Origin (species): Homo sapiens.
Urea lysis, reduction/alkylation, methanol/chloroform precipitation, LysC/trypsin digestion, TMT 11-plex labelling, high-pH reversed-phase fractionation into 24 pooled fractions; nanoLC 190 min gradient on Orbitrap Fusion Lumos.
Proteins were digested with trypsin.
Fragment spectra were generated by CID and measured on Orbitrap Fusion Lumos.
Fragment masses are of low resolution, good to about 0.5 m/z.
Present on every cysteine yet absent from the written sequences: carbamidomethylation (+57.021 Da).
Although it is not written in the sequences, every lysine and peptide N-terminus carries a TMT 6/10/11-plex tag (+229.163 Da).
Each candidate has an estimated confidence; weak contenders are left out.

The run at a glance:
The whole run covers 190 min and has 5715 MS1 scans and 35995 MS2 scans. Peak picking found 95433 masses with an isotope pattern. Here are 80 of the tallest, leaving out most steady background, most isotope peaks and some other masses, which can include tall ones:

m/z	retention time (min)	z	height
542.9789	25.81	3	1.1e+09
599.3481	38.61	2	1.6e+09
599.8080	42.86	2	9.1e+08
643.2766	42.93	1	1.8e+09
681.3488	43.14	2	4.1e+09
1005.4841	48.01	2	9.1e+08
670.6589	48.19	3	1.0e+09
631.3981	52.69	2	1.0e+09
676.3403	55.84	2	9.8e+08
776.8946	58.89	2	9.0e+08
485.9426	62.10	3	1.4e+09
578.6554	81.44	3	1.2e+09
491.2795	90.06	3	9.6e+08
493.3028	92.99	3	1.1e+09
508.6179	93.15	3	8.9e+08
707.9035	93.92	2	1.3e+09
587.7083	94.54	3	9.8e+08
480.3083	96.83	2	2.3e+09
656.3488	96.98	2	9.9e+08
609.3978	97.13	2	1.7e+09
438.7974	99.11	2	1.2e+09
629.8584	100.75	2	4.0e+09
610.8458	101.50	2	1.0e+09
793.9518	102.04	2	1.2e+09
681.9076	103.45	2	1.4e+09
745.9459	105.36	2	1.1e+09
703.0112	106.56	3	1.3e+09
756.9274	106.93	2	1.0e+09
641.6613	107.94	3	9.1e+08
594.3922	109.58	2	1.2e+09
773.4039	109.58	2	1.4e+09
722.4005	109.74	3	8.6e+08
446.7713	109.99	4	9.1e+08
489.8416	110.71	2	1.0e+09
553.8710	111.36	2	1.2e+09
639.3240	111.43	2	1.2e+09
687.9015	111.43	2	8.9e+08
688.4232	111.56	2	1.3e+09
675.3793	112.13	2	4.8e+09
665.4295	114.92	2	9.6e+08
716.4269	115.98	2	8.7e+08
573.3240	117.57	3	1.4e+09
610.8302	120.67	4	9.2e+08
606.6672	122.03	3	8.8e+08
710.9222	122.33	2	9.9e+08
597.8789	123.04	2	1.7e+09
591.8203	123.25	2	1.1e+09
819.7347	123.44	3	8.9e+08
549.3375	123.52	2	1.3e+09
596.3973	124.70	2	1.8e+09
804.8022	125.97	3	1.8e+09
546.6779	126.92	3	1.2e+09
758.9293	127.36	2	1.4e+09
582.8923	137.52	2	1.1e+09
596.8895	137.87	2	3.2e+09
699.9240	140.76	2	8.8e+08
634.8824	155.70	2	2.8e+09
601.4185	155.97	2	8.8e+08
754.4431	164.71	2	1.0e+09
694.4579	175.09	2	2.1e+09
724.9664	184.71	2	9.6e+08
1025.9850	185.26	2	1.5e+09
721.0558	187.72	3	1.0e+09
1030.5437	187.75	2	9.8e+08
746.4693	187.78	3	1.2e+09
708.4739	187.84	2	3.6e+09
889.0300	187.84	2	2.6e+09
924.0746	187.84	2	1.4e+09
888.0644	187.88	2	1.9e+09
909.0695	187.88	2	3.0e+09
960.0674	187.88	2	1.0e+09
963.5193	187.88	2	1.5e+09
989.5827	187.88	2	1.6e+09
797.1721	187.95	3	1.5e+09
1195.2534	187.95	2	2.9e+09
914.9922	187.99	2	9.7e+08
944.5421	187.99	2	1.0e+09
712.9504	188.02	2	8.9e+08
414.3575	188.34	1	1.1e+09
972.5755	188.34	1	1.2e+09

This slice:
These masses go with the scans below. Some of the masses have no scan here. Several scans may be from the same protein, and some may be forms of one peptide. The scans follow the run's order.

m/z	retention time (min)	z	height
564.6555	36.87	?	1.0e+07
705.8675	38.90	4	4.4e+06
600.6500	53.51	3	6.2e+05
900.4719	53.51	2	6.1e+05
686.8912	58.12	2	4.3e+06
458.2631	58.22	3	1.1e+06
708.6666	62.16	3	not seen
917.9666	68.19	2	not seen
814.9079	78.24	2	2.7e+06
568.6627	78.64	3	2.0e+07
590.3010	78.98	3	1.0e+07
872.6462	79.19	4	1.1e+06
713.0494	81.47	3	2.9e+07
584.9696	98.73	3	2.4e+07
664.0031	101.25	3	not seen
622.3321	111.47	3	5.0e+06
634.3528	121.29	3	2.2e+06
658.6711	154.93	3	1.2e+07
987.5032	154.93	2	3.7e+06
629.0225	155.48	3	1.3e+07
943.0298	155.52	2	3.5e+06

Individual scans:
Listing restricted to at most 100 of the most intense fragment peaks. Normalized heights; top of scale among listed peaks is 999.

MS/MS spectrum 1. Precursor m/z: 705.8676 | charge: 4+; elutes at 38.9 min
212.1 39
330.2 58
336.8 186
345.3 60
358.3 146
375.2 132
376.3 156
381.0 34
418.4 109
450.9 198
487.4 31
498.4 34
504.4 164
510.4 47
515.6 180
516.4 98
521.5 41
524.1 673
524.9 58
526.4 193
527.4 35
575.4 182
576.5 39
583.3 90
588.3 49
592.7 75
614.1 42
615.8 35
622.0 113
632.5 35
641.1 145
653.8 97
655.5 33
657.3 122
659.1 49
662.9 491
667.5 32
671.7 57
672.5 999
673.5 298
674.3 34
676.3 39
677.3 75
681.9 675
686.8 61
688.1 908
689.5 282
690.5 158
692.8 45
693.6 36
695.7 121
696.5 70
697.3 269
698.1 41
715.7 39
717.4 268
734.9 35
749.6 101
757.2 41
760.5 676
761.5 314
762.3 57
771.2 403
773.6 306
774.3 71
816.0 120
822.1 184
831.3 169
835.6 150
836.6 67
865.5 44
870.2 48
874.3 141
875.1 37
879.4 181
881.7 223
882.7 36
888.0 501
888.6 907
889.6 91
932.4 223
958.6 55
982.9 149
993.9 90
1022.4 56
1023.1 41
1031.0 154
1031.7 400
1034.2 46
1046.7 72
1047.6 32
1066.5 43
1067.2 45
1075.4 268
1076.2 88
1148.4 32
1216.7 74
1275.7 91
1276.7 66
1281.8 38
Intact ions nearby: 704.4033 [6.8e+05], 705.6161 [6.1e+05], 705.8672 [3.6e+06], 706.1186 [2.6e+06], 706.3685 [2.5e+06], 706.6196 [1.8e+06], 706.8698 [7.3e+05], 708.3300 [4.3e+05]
Ions assigned: 376.3 [y1]; 504.4 [y2]; 575.4 [y3]; 672.5 [y4]; 336.8 [y4^2]; 835.6 [y5]; 418.4 [y5^2]; 1046.7 [y7]; 524.1 [y7^2]; 641.1 [y9^2]; 773.6 [y11^2]; 831.3 [y12^2]; 881.7 [y13^2]; 932.4 [y14^2]; 622.0 [y14^3]; 982.9 [y15^2]; 1031.0 [y16^2]; 688.1 [y16^3]; 358.3 [b1]; 526.4 [b3]; 689.5 [b4]; 760.5 [b5]; 958.6 [b7]; 1275.7 [b10]; 771.2 [b12^2]; 888.0 [b14^2]; 993.9 [b16^2]; 662.9 [b16^3]; 1075.4 [b17^2]; 717.4 [b17^3]; 749.6 [b18^3]; 487.4 [y2-NH3]; 330.2 [a1]; 498.4 [a3]; 816.0 [b20^3 or y20-H2O^3]; 822.1 [y12-H2O^2 or y20^3]; 527.4 [b3+i]; 576.5 [y3+i]; 673.5 [y4+i]; 690.5 [b4+i]; 761.5 [b5+i]; 836.6 [y5+i]; 1047.6 [y7+i]; 1276.7 [b10+i]
Top hit: QPAYAPTTTDHQPHPNYPAQK
P(correct): 99%
Protein: Isoform 19 of MYND-type zinc finger-containing chromatin reader ZMYND8 (ZMYND8, Q9ULU4-19) (or a close relative)

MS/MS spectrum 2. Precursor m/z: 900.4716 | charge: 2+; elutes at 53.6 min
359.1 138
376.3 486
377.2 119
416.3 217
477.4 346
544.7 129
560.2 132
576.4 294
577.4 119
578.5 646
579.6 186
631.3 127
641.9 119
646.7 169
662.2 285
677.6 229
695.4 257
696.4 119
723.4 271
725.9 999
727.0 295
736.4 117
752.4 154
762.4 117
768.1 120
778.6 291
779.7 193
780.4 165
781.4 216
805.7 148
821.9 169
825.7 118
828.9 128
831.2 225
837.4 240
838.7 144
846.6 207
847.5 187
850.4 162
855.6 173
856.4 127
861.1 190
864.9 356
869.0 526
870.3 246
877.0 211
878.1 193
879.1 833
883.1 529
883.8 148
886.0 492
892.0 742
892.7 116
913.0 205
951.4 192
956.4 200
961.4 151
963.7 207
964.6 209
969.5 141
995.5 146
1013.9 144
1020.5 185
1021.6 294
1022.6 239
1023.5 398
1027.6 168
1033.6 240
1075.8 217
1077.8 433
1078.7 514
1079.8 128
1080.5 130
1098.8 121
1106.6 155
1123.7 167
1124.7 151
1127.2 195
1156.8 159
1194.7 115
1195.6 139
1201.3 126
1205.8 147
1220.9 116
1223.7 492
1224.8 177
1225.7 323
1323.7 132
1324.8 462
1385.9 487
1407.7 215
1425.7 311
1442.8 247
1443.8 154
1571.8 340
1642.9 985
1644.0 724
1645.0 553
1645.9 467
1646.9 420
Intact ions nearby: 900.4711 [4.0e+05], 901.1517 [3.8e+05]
Ions assigned: 376.3 [y1]; 477.4 [y2]; 578.5 [y3]; 677.6 [y4]; 778.6 [y5]; 963.7 [y8]; 1020.5 [y9]; 1077.8 [y10]; 416.3 [b2]; 576.4 [b3]; 723.4 [b4]; 780.4 [b5]; 837.4 [b6]; 951.4 [b8]; 1123.7 [b10]; 1323.7 [b12]; 762.4 [b5-H2O]; 695.4 [a4]; 752.4 [a5]; 377.2 [y1+i]; 577.4 [b3+i]; 579.6 [y3+i]
Top hit: GECFGGGGATVTTK
P(correct): 99%
Protein: ATP-dependent DNA helicase Q4 (RECQL4, O94761)

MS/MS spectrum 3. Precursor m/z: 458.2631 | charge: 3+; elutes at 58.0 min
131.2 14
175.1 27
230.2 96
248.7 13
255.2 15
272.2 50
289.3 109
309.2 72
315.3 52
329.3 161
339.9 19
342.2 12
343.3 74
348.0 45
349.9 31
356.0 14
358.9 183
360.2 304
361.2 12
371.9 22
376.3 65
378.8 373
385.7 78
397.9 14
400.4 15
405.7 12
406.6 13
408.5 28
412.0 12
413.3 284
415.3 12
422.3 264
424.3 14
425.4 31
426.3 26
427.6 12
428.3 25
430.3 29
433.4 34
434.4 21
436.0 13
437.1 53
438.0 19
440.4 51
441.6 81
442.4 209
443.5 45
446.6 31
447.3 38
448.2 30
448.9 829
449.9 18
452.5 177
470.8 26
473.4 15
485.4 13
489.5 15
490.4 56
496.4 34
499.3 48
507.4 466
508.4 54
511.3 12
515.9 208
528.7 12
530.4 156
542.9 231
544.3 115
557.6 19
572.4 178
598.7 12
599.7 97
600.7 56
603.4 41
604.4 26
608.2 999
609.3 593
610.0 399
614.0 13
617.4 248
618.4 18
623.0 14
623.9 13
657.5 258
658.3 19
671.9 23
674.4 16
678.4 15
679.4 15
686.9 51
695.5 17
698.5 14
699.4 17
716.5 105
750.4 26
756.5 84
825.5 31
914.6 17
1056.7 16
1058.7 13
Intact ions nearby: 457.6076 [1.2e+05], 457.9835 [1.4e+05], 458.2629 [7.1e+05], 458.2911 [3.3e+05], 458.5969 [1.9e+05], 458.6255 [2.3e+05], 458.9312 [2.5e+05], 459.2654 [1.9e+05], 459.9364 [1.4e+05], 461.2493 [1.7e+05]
Ions assigned: 175.1 [y1]; 289.3 [y2]; 360.2 [y3]; 230.2 [y4^2]; 530.4 [y5]; 617.4 [y6]; 309.2 [y6^2]; 716.5 [y7]; 358.9 [y7^2]; 544.3 [b3]; 657.5 [b4]; 329.3 [b4^2]; 756.5 [b5]; 378.8 [b5^2]; 422.3 [b6^2]; 507.4 [b8^2]; 542.9 [b9^2]; 272.2 [y2-NH3]; 343.3 [y3-NH3]; 825.5 [b6-H2O]; 413.3 [b6-H2O^2]; 448.9 [b7-H2O^2]; 452.5 [p-H2O^3]; 361.2 [y3+i]; 618.4 [y6+i]; 658.3 [b4+i]
Top hit: DQAIVSAVANR
P(correct): 99%
Protein: DNA-directed RNA polymerase III subunit RPC3 (POLR3C, Q9BUI4)

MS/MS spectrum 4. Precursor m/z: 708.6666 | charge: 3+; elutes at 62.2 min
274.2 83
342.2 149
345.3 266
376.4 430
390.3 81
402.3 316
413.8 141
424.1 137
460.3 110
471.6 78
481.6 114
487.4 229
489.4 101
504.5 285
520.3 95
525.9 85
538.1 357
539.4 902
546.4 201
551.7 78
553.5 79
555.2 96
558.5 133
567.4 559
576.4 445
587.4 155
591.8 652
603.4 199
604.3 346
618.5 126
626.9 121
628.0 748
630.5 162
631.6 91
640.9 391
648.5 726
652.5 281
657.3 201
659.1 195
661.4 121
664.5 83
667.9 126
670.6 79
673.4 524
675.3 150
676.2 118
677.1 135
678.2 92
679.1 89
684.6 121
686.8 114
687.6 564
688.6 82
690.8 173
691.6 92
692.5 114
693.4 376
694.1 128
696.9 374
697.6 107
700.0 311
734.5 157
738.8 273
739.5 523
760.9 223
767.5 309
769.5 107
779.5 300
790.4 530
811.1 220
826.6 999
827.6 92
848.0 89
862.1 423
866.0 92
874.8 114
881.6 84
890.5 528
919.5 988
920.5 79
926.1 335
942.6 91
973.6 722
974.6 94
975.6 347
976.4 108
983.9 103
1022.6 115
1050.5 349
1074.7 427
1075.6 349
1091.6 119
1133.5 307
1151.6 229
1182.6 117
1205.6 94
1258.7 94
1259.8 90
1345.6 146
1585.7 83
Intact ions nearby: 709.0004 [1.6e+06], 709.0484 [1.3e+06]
Ions assigned: 274.2 [y2]; 539.4 [y4]; 652.5 [y5]; 739.5 [y6]; 826.6 [y7]; 413.8 [y7^2]; 973.6 [y8]; 487.4 [y8^2]; 1074.7 [y9]; 538.1 [y9^2]; 1205.6 [y10]; 603.4 [y10^2]; 667.9 [y11^2]; 760.9 [y13^2]; 890.5 [y16^2]; 345.3 [b1]; 489.4 [b3]; 604.3 [b4]; 661.4 [b5]; 790.4 [b6]; 919.5 [b7]; 1050.5 [b8]; 525.9 [b8^2]; 1151.6 [b9]; 576.4 [b9^2]; 693.4 [b11^2]; 1585.7 [b13]; 926.1 [b15^2]; 975.6 [b16^2]; 587.4 [b4-NH3]; 567.4 [b9-H2O^2]; 640.9 [b10-H2O^2]; 684.6 [b11-H2O^2]; 402.3 [y3 or b2]; 862.1 [y15^2 or b14^2]; 827.6 [y7+i]; 920.5 [b7+i]; 974.6 [y8+i]; 1075.6 [y9+i]
Top hit: N(deam)GSDGEEMTFSSLHQVR
P(correct): 99%
Protein: CDK5 regulatory subunit-associated protein 2 (CDK5RAP2, Q96SN8)

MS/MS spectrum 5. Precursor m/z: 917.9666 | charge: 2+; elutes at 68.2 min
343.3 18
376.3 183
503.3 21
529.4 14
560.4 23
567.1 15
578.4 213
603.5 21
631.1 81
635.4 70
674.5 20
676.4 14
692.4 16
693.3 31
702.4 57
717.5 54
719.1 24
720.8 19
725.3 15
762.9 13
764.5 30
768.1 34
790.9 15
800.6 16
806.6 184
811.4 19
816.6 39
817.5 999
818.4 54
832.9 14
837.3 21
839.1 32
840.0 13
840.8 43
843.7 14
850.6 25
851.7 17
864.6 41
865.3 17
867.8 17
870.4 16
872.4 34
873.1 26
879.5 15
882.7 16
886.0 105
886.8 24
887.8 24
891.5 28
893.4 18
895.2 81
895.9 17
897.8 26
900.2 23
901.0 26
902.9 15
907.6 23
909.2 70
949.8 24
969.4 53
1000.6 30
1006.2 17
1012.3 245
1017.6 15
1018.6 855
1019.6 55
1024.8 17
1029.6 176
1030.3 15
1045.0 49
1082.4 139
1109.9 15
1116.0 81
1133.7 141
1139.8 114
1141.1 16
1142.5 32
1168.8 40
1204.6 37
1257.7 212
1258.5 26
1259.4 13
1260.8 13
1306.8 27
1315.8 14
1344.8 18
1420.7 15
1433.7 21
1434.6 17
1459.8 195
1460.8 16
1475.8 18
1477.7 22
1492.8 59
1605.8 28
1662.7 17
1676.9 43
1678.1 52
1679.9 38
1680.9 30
Ions assigned: 376.3 [y1]; 578.4 [y3]; 806.6 [y5]; 1018.6 [y7]; 1133.7 [y8]; 1204.6 [y9]; 1492.8 [y11]; 503.3 [b2]; 702.4 [b4]; 817.5 [b5]; 1029.6 [b7]; 1142.5 [b8]; 1257.7 [b9]; 1459.8 [b11]; 560.4 [y3-H2O]; 1000.6 [y7-H2O]; 603.5 [a3]; 909.2 [p-H2O^2]; 818.4 [b5+i]; 1019.6 [y7+i]; 1258.5 [b9+i]; 1460.8 [b11+i]
Top hit: LCQADPDLDSDK
P(correct): 99%
Protein: BTB/POZ domain-containing protein KCTD5 (KCTD5, Q9NXV2)

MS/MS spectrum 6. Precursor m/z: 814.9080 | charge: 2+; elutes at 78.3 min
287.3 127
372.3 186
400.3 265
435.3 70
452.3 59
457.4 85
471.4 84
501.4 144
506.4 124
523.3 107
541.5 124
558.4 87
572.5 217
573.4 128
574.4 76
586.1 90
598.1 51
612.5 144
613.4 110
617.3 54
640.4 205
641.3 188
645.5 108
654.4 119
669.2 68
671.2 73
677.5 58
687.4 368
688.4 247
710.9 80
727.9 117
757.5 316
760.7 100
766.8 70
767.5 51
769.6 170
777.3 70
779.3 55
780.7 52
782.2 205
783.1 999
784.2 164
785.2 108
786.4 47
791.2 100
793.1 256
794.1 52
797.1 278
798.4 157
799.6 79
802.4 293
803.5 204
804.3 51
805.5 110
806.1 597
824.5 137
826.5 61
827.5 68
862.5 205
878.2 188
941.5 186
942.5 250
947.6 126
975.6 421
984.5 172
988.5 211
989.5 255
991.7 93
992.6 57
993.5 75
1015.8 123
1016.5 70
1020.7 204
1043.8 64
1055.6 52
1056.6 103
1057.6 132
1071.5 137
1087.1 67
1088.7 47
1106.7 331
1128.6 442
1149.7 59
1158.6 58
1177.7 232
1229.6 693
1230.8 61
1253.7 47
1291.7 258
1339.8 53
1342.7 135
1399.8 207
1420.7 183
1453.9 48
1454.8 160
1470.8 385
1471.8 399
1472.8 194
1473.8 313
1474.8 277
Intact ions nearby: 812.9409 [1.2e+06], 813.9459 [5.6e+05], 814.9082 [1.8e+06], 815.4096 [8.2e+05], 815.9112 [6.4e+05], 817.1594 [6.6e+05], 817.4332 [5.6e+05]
Ions assigned: 452.3 [y3]; 523.3 [y4]; 654.4 [y5]; 767.5 [y6]; 824.5 [y7]; 984.5 [y8]; 1071.5 [y9]; 1128.6 [y10]; 1229.6 [y11]; 1342.7 [y12]; 287.3 [b1]; 400.3 [b2]; 501.4 [b3]; 558.4 [b4]; 645.5 [b5]; 805.5 [b6]; 862.5 [b7]; 975.6 [b8]; 1106.7 [b9]; 1177.7 [b10]; 1291.7 [b11]; 1454.8 [b12]; 435.3 [y3-NH3]; 1088.7 [b9-H2O]; 372.3 [a2]; 947.6 [a8]; 1149.7 [a10]; 806.1 [p-H2O^2]; 1230.8 [y11+i]
Top hit: GITGSCGLMANYR
P(correct): 99%
Protein: Malonyl-CoA decarboxylase, mitochondrial (MLYCD, O95822)

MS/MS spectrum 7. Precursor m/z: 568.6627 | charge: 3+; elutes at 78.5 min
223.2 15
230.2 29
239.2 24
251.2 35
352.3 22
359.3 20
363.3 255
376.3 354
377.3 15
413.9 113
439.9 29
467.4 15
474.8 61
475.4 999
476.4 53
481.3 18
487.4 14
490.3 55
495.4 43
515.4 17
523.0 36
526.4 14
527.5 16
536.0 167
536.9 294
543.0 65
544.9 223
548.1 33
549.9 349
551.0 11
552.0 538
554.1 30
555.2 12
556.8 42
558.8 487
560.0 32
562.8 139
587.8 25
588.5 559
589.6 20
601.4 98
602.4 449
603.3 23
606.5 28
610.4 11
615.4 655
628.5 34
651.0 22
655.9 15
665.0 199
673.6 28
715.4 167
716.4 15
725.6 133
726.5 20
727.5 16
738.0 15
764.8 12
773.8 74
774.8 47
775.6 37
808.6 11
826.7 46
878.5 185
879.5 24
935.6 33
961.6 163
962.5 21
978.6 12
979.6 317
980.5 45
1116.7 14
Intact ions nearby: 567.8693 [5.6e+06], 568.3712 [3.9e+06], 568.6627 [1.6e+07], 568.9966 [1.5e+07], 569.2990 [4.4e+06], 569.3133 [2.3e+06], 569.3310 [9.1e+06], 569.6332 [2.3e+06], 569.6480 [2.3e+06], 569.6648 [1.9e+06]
Ions assigned: 376.3 [y1]; 475.4 [y2]; 588.5 [y3]; 725.6 [y4]; 363.3 [y4^2]; 826.7 [y5]; 413.9 [y5^2]; 495.4 [y6^2]; 552.0 [y7^2]; 673.6 [y9^2]; 602.4 [b3]; 715.4 [b4]; 878.5 [b5]; 439.9 [b5^2]; 979.6 [b6]; 490.3 [b6^2]; 1116.7 [b7]; 558.8 [b7^2]; 615.4 [b8^2]; 665.0 [b9^2]; 543.0 [y7-H2O^2]; 961.6 [b6-H2O]; 549.9 [b7-H2O^2]; 606.5 [b8-H2O^2]; 562.8 [p-H2O^3]; 377.3 [y1+i]; 476.4 [y2+i]; 589.6 [y3+i]; 603.3 [b3+i]; 716.4 [b4+i]; 726.5 [y4+i]; 879.5 [b5+i]; 980.5 [b6+i]
Top hit: EQDIYTHLVK
P(correct): 99%
Protein: CDK5 regulatory subunit-associated protein 2 (CDK5RAP2, Q96SN8)

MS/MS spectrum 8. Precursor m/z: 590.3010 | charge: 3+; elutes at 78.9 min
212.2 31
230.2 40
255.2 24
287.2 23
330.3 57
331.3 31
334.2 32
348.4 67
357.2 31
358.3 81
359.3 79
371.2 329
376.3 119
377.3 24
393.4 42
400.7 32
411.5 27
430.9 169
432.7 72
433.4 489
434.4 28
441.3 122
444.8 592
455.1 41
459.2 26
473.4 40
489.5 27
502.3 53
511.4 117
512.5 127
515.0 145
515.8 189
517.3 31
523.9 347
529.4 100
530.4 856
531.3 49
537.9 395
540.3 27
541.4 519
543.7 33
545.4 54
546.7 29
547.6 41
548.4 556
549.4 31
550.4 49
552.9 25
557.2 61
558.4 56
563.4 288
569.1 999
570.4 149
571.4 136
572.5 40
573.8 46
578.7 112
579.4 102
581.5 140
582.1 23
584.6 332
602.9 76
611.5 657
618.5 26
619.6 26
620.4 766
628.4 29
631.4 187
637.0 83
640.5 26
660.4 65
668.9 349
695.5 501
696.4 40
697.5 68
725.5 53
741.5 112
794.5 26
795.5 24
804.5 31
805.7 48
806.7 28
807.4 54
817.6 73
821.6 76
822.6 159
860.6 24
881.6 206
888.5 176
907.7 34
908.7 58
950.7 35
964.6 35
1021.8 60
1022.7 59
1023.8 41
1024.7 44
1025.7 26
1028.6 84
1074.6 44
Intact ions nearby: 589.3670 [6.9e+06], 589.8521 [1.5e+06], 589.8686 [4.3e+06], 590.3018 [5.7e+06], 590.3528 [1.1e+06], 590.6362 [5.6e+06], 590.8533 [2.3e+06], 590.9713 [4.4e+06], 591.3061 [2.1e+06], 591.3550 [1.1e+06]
Ions assigned: 376.3 [y1]; 433.4 [y2]; 548.4 [y3]; 695.5 [y4]; 881.6 [y5]; 441.3 [y5^2]; 1028.6 [y6]; 515.0 [y6^2]; 620.4 [y8^2]; 393.4 [b1]; 530.4 [b2]; 741.5 [b4]; 371.2 [b4^2]; 888.5 [b5]; 444.8 [b5^2]; 1074.6 [b6]; 537.9 [b6^2]; 611.5 [b7^2]; 668.9 [b8^2]; 358.3 [y1-H2O]; 502.3 [a2]; 584.6 [p-H2O^3]; 377.3 [y1+i]; 434.4 [y2+i]; 549.4 [y3+i]; 696.4 [y4+i]
Top hit: YHPNFWM(ox)DGK
P(correct): 99%
Protein: Tyrosine-protein kinase ITK/TSK (ITK, Q08881)

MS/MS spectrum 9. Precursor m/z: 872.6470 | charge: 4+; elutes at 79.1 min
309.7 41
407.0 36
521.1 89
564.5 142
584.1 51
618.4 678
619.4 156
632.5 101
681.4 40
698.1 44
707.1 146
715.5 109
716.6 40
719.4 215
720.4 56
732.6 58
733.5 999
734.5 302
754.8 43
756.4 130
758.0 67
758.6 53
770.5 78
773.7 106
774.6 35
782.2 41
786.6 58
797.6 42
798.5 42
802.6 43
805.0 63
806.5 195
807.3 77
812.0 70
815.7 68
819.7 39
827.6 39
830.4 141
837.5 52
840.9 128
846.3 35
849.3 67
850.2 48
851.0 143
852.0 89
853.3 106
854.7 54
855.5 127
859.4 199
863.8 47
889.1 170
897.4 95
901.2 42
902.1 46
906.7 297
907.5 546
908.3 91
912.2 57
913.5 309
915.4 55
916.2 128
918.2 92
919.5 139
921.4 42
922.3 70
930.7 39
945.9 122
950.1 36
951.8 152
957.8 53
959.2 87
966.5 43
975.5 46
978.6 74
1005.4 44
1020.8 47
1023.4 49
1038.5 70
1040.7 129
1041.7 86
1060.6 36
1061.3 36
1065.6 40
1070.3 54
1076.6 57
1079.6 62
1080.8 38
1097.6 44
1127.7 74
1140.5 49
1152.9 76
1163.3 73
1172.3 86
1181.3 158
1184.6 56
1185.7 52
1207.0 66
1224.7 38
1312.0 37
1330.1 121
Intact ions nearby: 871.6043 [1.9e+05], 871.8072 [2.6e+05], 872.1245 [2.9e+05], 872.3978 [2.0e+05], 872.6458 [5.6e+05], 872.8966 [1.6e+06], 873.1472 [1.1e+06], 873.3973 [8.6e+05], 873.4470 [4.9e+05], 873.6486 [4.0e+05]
Ions assigned: 618.4 [y5]; 719.4 [y6]; 806.5 [y7]; 907.5 [y8]; 978.6 [y9]; 1065.6 [y10]; 1181.3 [y23^2]; 1224.7 [y24^2]; 1330.1 [y26^2]; 632.5 [b4]; 733.5 [b5]; 1040.7 [b8]; 521.1 [b8^2]; 1127.7 [b9]; 564.5 [b9^2]; 1184.6 [b10]; 959.2 [b17^2]; 715.5 [b5-H2O]; 906.7 [b16-H2O^2]; 619.4 [y5+i]; 716.6 [b5-H2O+i]; 720.4 [y6+i]; 734.5 [b5+i]; 807.3 [y7+i]; 1041.7 [b8+i]; 1185.7 [b10+i]
Top hit: SVSETPPLSGNDTDSLSCDSGSSATSTPCVSR
P(correct): 90%
Protein: CDK5 regulatory subunit-associated protein 2 (CDK5RAP2, Q96SN8)

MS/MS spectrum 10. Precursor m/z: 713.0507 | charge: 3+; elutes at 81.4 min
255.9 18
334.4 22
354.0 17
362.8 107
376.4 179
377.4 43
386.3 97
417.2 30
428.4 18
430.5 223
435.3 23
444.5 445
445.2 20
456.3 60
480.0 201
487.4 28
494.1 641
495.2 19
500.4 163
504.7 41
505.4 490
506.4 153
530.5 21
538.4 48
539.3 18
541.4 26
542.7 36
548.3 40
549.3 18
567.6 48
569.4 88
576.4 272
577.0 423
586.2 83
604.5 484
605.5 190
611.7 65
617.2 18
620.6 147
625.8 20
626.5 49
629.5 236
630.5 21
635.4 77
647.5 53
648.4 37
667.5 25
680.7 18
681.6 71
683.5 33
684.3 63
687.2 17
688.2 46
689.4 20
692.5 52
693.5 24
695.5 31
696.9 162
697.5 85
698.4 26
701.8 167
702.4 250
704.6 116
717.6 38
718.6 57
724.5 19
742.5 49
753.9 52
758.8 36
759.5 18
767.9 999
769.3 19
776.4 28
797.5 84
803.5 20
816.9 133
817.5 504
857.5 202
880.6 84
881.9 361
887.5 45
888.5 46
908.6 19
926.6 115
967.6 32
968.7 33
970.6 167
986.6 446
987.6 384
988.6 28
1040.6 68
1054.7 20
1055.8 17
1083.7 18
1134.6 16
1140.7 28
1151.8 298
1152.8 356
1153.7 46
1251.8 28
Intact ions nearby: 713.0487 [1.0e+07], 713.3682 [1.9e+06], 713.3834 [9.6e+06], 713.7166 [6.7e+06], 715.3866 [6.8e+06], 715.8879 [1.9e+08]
Ions assigned: 376.4 [y1]; 505.4 [y2]; 604.5 [y3]; 717.6 [y4]; 880.6 [y5]; 967.6 [y6]; 1054.7 [y7]; 1151.8 [y8]; 576.4 [y8^2]; 538.4 [b3]; 667.5 [b4]; 334.4 [b4^2]; 724.5 [b5]; 362.8 [b5^2]; 887.5 [b6]; 444.5 [b6^2]; 986.6 [b7]; 494.1 [b7^2]; 586.2 [b9^2]; 629.5 [b10^2]; 816.9 [b13^2]; 881.9 [b14^2]; 487.4 [y2-H2O]; 620.6 [b10-H2O^2]; 377.4 [y1+i]; 506.4 [y2+i]; 539.3 [b3+i]; 605.5 [y3+i]; 1055.8 [y7+i]
Top hit: NGHEGYVPSSYLVEK
P(correct): 99%
Protein: Tyrosine-protein kinase ITK/TSK (ITK, Q08881)

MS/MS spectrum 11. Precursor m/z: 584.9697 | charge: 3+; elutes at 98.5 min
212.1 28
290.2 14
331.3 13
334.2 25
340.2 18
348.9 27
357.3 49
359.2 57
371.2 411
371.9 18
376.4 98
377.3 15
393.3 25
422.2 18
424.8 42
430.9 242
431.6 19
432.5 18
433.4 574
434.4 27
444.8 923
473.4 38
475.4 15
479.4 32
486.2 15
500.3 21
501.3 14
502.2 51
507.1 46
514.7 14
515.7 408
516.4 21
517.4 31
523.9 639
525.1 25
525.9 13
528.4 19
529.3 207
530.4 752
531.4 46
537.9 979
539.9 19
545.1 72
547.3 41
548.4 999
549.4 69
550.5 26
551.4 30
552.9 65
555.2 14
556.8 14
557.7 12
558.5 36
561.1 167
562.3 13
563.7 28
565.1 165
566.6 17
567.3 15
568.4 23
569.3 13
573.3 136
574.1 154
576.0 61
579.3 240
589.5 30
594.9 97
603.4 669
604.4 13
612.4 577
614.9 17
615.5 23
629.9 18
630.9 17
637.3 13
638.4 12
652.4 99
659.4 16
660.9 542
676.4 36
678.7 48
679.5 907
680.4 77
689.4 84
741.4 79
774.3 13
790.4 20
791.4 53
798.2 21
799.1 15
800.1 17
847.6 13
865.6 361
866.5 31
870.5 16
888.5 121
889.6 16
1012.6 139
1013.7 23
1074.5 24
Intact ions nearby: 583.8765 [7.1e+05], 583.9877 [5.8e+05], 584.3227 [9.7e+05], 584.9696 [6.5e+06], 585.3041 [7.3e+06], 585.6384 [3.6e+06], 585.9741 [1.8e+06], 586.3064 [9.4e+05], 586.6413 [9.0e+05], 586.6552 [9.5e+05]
Against scan 8, this peptide measures about 15.99 Da lighter. The peaks in common include that scan's b4^2, b5, b5^2, b6, b6^2, y1, y2 and y3. Shifted by that mass, divided by the ion's charge: scan 8's b7^2 to 603.4, b8^2 to 660.9, y4 to 679.5, y5 to 865.6, y6 to 1012.6.
Ions assigned: 376.4 [y1]; 433.4 [y2]; 548.4 [y3]; 679.5 [y4]; 865.6 [y5]; 1012.6 [y6]; 507.1 [y6^2]; 612.4 [y8^2]; 393.3 [b1]; 530.4 [b2]; 741.4 [b4]; 371.2 [b4^2]; 888.5 [b5]; 444.8 [b5^2]; 1074.5 [b6]; 537.9 [b6^2]; 603.4 [b7^2]; 660.9 [b8^2]; 689.4 [b9^2]; 579.3 [p-H2O^3]; 377.3 [y1+i]; 434.4 [y2+i]; 549.4 [y3+i]; 680.4 [y4+i]; 866.5 [y5+i]; 889.6 [b5+i]; 1013.7 [y6+i]
Top hit: YHPNFWMDGK
P(correct): 99%
Protein: Tyrosine-protein kinase ITK/TSK (ITK, Q08881)

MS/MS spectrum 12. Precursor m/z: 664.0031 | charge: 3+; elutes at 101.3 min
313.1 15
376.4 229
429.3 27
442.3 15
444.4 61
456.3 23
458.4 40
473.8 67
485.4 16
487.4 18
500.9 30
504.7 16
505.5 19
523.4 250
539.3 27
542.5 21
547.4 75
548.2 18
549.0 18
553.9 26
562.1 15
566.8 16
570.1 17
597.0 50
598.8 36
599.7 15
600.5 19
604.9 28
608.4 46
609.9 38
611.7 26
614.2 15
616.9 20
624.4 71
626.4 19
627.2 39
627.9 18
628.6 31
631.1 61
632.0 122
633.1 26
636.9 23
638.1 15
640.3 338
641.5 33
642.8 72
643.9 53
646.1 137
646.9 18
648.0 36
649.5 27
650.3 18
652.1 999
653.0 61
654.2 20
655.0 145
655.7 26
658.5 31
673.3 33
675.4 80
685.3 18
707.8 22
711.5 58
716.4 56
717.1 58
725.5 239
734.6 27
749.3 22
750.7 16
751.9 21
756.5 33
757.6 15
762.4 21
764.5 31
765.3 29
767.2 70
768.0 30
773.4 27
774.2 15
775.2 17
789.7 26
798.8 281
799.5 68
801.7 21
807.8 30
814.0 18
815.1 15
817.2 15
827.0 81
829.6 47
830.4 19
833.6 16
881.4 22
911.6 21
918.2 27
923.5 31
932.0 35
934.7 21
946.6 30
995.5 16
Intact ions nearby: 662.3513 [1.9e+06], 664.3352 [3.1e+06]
Ions assigned: 376.4 [y1]; 523.4 [y2]; 624.4 [y3]; 711.5 [y4]; 444.4 [b2]; 799.5 [b5]; 946.6 [b6]; 640.3 [b9^2]; 652.1 [y9-H2O^2]; 798.8 [b12-H2O^2]; 725.5 [y10^2 or b11-H2O^2]
Top hit: LTPEEM(ox)MDSSTFK
P(correct): 90%
Runners-up: LTPEEMM(ox)DSSTFK (5%)
The peaks do not settle the modification site.
Protein: Nipped-B-like protein (NIPBL, Q6KC79)

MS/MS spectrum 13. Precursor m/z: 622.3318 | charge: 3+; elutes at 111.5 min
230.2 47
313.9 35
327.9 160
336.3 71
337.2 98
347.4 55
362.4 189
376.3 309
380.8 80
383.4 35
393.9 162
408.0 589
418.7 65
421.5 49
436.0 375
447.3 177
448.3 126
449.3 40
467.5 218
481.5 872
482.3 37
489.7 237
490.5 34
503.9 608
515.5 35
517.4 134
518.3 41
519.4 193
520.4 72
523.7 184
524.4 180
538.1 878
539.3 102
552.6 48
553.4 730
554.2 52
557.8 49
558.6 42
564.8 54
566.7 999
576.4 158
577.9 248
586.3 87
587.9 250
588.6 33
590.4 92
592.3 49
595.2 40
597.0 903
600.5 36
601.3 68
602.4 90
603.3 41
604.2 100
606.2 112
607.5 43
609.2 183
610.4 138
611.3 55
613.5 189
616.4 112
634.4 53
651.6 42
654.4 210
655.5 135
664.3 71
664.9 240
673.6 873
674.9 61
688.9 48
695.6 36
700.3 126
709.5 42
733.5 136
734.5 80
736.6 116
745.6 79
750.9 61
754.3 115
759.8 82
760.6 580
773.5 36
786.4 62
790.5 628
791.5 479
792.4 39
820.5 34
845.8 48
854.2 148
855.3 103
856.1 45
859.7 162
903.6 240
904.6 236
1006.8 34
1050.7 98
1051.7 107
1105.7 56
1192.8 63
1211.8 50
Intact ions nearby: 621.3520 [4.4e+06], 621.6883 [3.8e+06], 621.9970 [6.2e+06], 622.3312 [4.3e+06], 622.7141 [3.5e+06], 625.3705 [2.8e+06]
Ions assigned: 347.4 [y3]; 519.4 [y5]; 733.5 [y7]; 790.5 [y8]; 903.6 [y9]; 1050.7 [y10]; 606.2 [y11^2]; 517.4 [b3]; 654.4 [b4]; 327.9 [b4^2]; 408.0 [b5^2]; 481.5 [b6^2]; 538.1 [b7^2]; 566.7 [b8^2]; 673.6 [b10^2]; 759.8 [b12^2]; 602.4 [y6-H2O]; 616.4 [p-H2O^3]; 518.3 [b3+i]; 520.4 [y5+i]; 603.3 [y6-H2O+i]; 734.5 [y7+i]
Top hit: MGVHCFLGLTATATR via the M+1 peak
P(correct): 99%
Protein: ATP-dependent DNA helicase Q4 (RECQL4, O94761)

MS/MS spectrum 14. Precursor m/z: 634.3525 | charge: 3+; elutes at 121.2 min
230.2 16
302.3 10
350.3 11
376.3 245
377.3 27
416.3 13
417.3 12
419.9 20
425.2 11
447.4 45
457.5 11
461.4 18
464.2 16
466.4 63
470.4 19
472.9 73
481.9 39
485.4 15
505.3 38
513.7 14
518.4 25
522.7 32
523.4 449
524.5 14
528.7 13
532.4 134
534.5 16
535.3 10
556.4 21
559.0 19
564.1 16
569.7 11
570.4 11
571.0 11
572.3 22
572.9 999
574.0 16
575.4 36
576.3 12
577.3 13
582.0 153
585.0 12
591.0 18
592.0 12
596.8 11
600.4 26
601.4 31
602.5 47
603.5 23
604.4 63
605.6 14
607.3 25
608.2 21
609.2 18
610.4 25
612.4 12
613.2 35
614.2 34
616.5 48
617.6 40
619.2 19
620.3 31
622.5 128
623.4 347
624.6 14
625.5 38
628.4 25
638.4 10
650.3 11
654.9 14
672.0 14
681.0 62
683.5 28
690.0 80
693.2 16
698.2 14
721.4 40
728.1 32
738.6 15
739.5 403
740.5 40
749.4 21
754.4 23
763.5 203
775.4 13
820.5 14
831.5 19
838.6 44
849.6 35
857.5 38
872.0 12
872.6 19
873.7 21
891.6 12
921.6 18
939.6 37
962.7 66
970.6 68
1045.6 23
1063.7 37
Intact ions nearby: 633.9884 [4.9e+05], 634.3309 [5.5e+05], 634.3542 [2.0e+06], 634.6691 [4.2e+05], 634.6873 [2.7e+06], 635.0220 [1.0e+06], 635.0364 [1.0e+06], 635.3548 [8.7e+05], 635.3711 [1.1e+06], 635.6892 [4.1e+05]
Ions assigned: 376.3 [y1]; 523.4 [y2]; 739.5 [y4]; 838.6 [y5]; 939.6 [y6]; 505.3 [b3]; 604.4 [b4]; 849.6 [b7]; 962.7 [b8]; 481.9 [b8^2]; 1063.7 [b9]; 532.4 [b9^2]; 582.0 [b10^2]; 721.4 [y4-H2O]; 1045.6 [b9-H2O]; 572.9 [b10-H2O^2]; 623.4 [b11-H2O^2]; 681.0 [b12-H2O^2]; 524.5 [y2+i]; 605.6 [b4+i]; 740.5 [y4+i]
Top hit: M(ox)GAVSGTLTVTDFK
P(correct): 99%
Protein: Phosphatidylinositol-3-phosphate phosphatase MTMR1 (MTMR1, Q13613)

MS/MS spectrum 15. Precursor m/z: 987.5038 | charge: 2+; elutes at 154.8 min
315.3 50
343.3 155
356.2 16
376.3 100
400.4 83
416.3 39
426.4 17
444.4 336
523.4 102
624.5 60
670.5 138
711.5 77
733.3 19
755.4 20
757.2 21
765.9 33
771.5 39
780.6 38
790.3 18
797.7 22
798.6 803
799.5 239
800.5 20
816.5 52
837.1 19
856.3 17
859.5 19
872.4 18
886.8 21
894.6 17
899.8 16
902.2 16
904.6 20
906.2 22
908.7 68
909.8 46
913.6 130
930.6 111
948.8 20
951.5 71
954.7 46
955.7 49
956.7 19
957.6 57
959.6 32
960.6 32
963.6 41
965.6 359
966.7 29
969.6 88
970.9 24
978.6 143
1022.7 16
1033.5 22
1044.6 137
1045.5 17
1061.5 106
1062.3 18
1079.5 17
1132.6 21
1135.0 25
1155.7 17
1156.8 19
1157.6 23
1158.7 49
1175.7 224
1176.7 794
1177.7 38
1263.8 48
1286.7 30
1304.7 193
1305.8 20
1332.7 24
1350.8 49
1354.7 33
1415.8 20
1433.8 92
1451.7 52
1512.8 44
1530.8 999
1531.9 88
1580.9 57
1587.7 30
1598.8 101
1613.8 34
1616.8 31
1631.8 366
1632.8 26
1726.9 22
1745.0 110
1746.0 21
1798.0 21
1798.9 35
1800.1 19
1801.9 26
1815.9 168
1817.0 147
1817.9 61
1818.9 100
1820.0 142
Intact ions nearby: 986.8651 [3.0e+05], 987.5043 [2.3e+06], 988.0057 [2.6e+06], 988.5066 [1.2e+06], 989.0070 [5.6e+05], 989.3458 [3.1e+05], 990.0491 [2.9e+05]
Relative to scan 12, the neutral mass is about 15.99 Da lighter. The peaks in common include that scan's b2, b5, y1, y3 and y4. Moved by the same mass: that scan's b6 to 930.6.
Ions assigned: 376.3 [y1]; 624.5 [y3]; 711.5 [y4]; 798.6 [y5]; 913.6 [y6]; 1044.6 [y7]; 1175.7 [y8]; 1304.7 [y9]; 1433.8 [y10]; 1530.8 [y11]; 765.9 [y11^2]; 1631.8 [y12]; 816.5 [y12^2]; 343.3 [b1]; 444.4 [b2]; 670.5 [b4]; 799.5 [b5]; 930.6 [b6]; 1061.5 [b7]; 1176.7 [b8]; 1263.8 [b9]; 1350.8 [b10]; 1451.7 [b11]; 1598.8 [b12]; 780.6 [y5-H2O]; 1157.6 [y8-H2O]; 1286.7 [y9-H2O]; 1415.8 [y10-H2O]; 1512.8 [y11-H2O]; 1613.8 [y12-H2O]; 1332.7 [b10-H2O]; 1580.9 [b12-H2O]; 315.3 [a1]; 416.3 [a2]; 771.5 [a5]; 523.4 [y2 or b3-H2O]; 978.6 [p-H2O^2]; 800.5 [b5+i]; 1045.5 [y7+i]; 1177.7 [b8+i]; 1305.8 [y9+i]; 1531.9 [y11+i]; 1632.8 [y12+i]
Top hit: LTPEEMMDSSTFK
P(correct): 99%
Protein: Nipped-B-like protein (NIPBL, Q6KC79)

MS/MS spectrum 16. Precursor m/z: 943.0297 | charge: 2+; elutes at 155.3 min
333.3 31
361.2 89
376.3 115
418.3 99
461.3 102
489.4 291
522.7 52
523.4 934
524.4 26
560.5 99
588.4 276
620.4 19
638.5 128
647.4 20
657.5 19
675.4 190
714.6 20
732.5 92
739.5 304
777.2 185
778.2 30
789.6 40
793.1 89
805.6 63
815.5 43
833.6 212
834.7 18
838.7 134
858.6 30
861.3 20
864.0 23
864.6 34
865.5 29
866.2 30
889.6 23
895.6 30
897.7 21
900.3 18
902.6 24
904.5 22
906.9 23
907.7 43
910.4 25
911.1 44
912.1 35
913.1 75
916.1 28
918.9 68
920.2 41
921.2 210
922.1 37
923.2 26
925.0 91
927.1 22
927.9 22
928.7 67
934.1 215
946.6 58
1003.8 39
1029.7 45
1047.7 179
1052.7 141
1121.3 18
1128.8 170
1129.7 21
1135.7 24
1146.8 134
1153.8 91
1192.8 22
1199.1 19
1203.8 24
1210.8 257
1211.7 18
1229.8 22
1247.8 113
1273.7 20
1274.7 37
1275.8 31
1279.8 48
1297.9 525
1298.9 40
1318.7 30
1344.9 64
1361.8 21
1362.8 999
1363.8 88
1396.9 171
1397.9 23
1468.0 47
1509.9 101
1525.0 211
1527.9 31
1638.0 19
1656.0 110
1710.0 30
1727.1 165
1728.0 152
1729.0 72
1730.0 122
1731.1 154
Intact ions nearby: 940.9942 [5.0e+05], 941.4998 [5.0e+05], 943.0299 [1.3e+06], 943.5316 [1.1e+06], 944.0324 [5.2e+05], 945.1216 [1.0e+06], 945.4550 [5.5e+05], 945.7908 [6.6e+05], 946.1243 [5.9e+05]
Against scan 14, this peptide measures about 15.99 Da lighter. The peaks in common include that scan's y1, y2, y4 and y5. Moved by the same mass: scan 14's b3 to 489.4, b4 to 588.4, b7 to 833.6, b8 to 946.6, b9 to 1047.7.
Ions assigned: 376.3 [y1]; 523.4 [y2]; 638.5 [y3]; 739.5 [y4]; 838.7 [y5]; 1052.7 [y7]; 1153.8 [y8]; 1210.8 [y9]; 1297.9 [y10]; 1396.9 [y11]; 1468.0 [y12]; 1525.0 [y13]; 361.2 [b1]; 418.3 [b2]; 489.4 [b3]; 588.4 [b4]; 675.4 [b5]; 732.5 [b6]; 833.6 [b7]; 946.6 [b8]; 1047.7 [b9]; 1146.8 [b10]; 1247.8 [b11]; 1362.8 [b12]; 1509.9 [b13]; 620.4 [y3-H2O]; 1135.7 [y8-H2O]; 1192.8 [y9-H2O]; 1279.8 [y10-H2O]; 657.5 [b5-H2O]; 714.6 [b6-H2O]; 815.5 [b7-H2O]; 928.7 [b8-H2O]; 1029.7 [b9-H2O]; 1128.8 [b10-H2O]; 1229.8 [b11-H2O]; 1344.9 [b12-H2O]; 333.3 [a1]; 461.3 [a3]; 560.5 [a4]; 647.4 [a5]; 805.6 [a7]; 934.1 [p-H2O^2]; 524.4 [y2+i]; 834.7 [b7+i]; 1129.7 [b10-H2O+i]; 1211.7 [y9+i]; 1298.9 [y10+i]; 1363.8 [b12+i]; 1397.9 [y11+i]
Top hit: MGAVSGTLTVTDFK
P(correct): 99%
Protein: Phosphatidylinositol-3-phosphate phosphatase MTMR1 (MTMR1, Q13613)

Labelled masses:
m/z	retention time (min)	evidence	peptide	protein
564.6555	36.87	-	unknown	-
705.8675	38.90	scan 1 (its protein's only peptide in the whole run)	QPAYAPTTTDHQPHPNYPAQK	ZMYND8 (or a close relative) (rests on one peptide)
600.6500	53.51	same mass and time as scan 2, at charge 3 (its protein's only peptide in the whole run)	GECFGGGGATVTTK	RECQL4 (rests on one peptide)
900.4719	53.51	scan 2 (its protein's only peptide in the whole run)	GECFGGGGATVTTK	RECQL4 (rests on one peptide)
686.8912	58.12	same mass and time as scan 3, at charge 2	DQAIVSAVANR	POLR3C
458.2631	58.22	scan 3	DQAIVSAVANR	POLR3C
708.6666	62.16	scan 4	N(deam)GSDGEEMTFSSLHQVR	CDK5RAP2
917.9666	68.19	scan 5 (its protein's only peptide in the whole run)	LCQADPDLDSDK	KCTD5 (rests on one peptide)
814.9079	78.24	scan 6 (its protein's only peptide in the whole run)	GITGSCGLMANYR	MLYCD (rests on one peptide)
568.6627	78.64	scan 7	EQDIYTHLVK	CDK5RAP2
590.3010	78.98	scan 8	YHPNFWM(ox)DGK	ITK
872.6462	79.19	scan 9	SVSETPPLSGNDTDSLSCDSGSSATSTPCVSR	CDK5RAP2
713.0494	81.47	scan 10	NGHEGYVPSSYLVEK	ITK
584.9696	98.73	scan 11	YHPNFWMDGK	ITK
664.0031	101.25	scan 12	LTPEEM(ox)MDSSTFK (site uncertain)	NIPBL
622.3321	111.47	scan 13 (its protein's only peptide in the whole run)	MGVHCFLGLTATATR via the M+1 peak	RECQL4 (rests on one peptide)
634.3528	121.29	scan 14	M(ox)GAVSGTLTVTDFK	MTMR1
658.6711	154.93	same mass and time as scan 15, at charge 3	LTPEEMMDSSTFK	NIPBL
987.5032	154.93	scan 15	LTPEEMMDSSTFK	NIPBL
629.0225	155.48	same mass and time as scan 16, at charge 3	MGAVSGTLTVTDFK	MTMR1
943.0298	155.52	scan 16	MGAVSGTLTVTDFK	MTMR1

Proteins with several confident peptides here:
- Scans 2 and 13: 2 peptides of ATP-dependent DNA helicase Q4 (RECQL4, O94761). These scans cover residues 387-400 and 632-646 of its 1208 residues.
- Scans 4, 7 and 9: 3 peptides of CDK5 regulatory subunit-associated protein 2 (CDK5RAP2, Q96SN8). These scans cover residues 560-569, 1162-1178 and 1680-1711 of its 1893 residues.
- Scans 8, 10 and 11: 2 peptides of Tyrosine-protein kinase ITK/TSK (ITK, Q08881). These scans cover residues 120-129 and 215-229 of its 620 residues.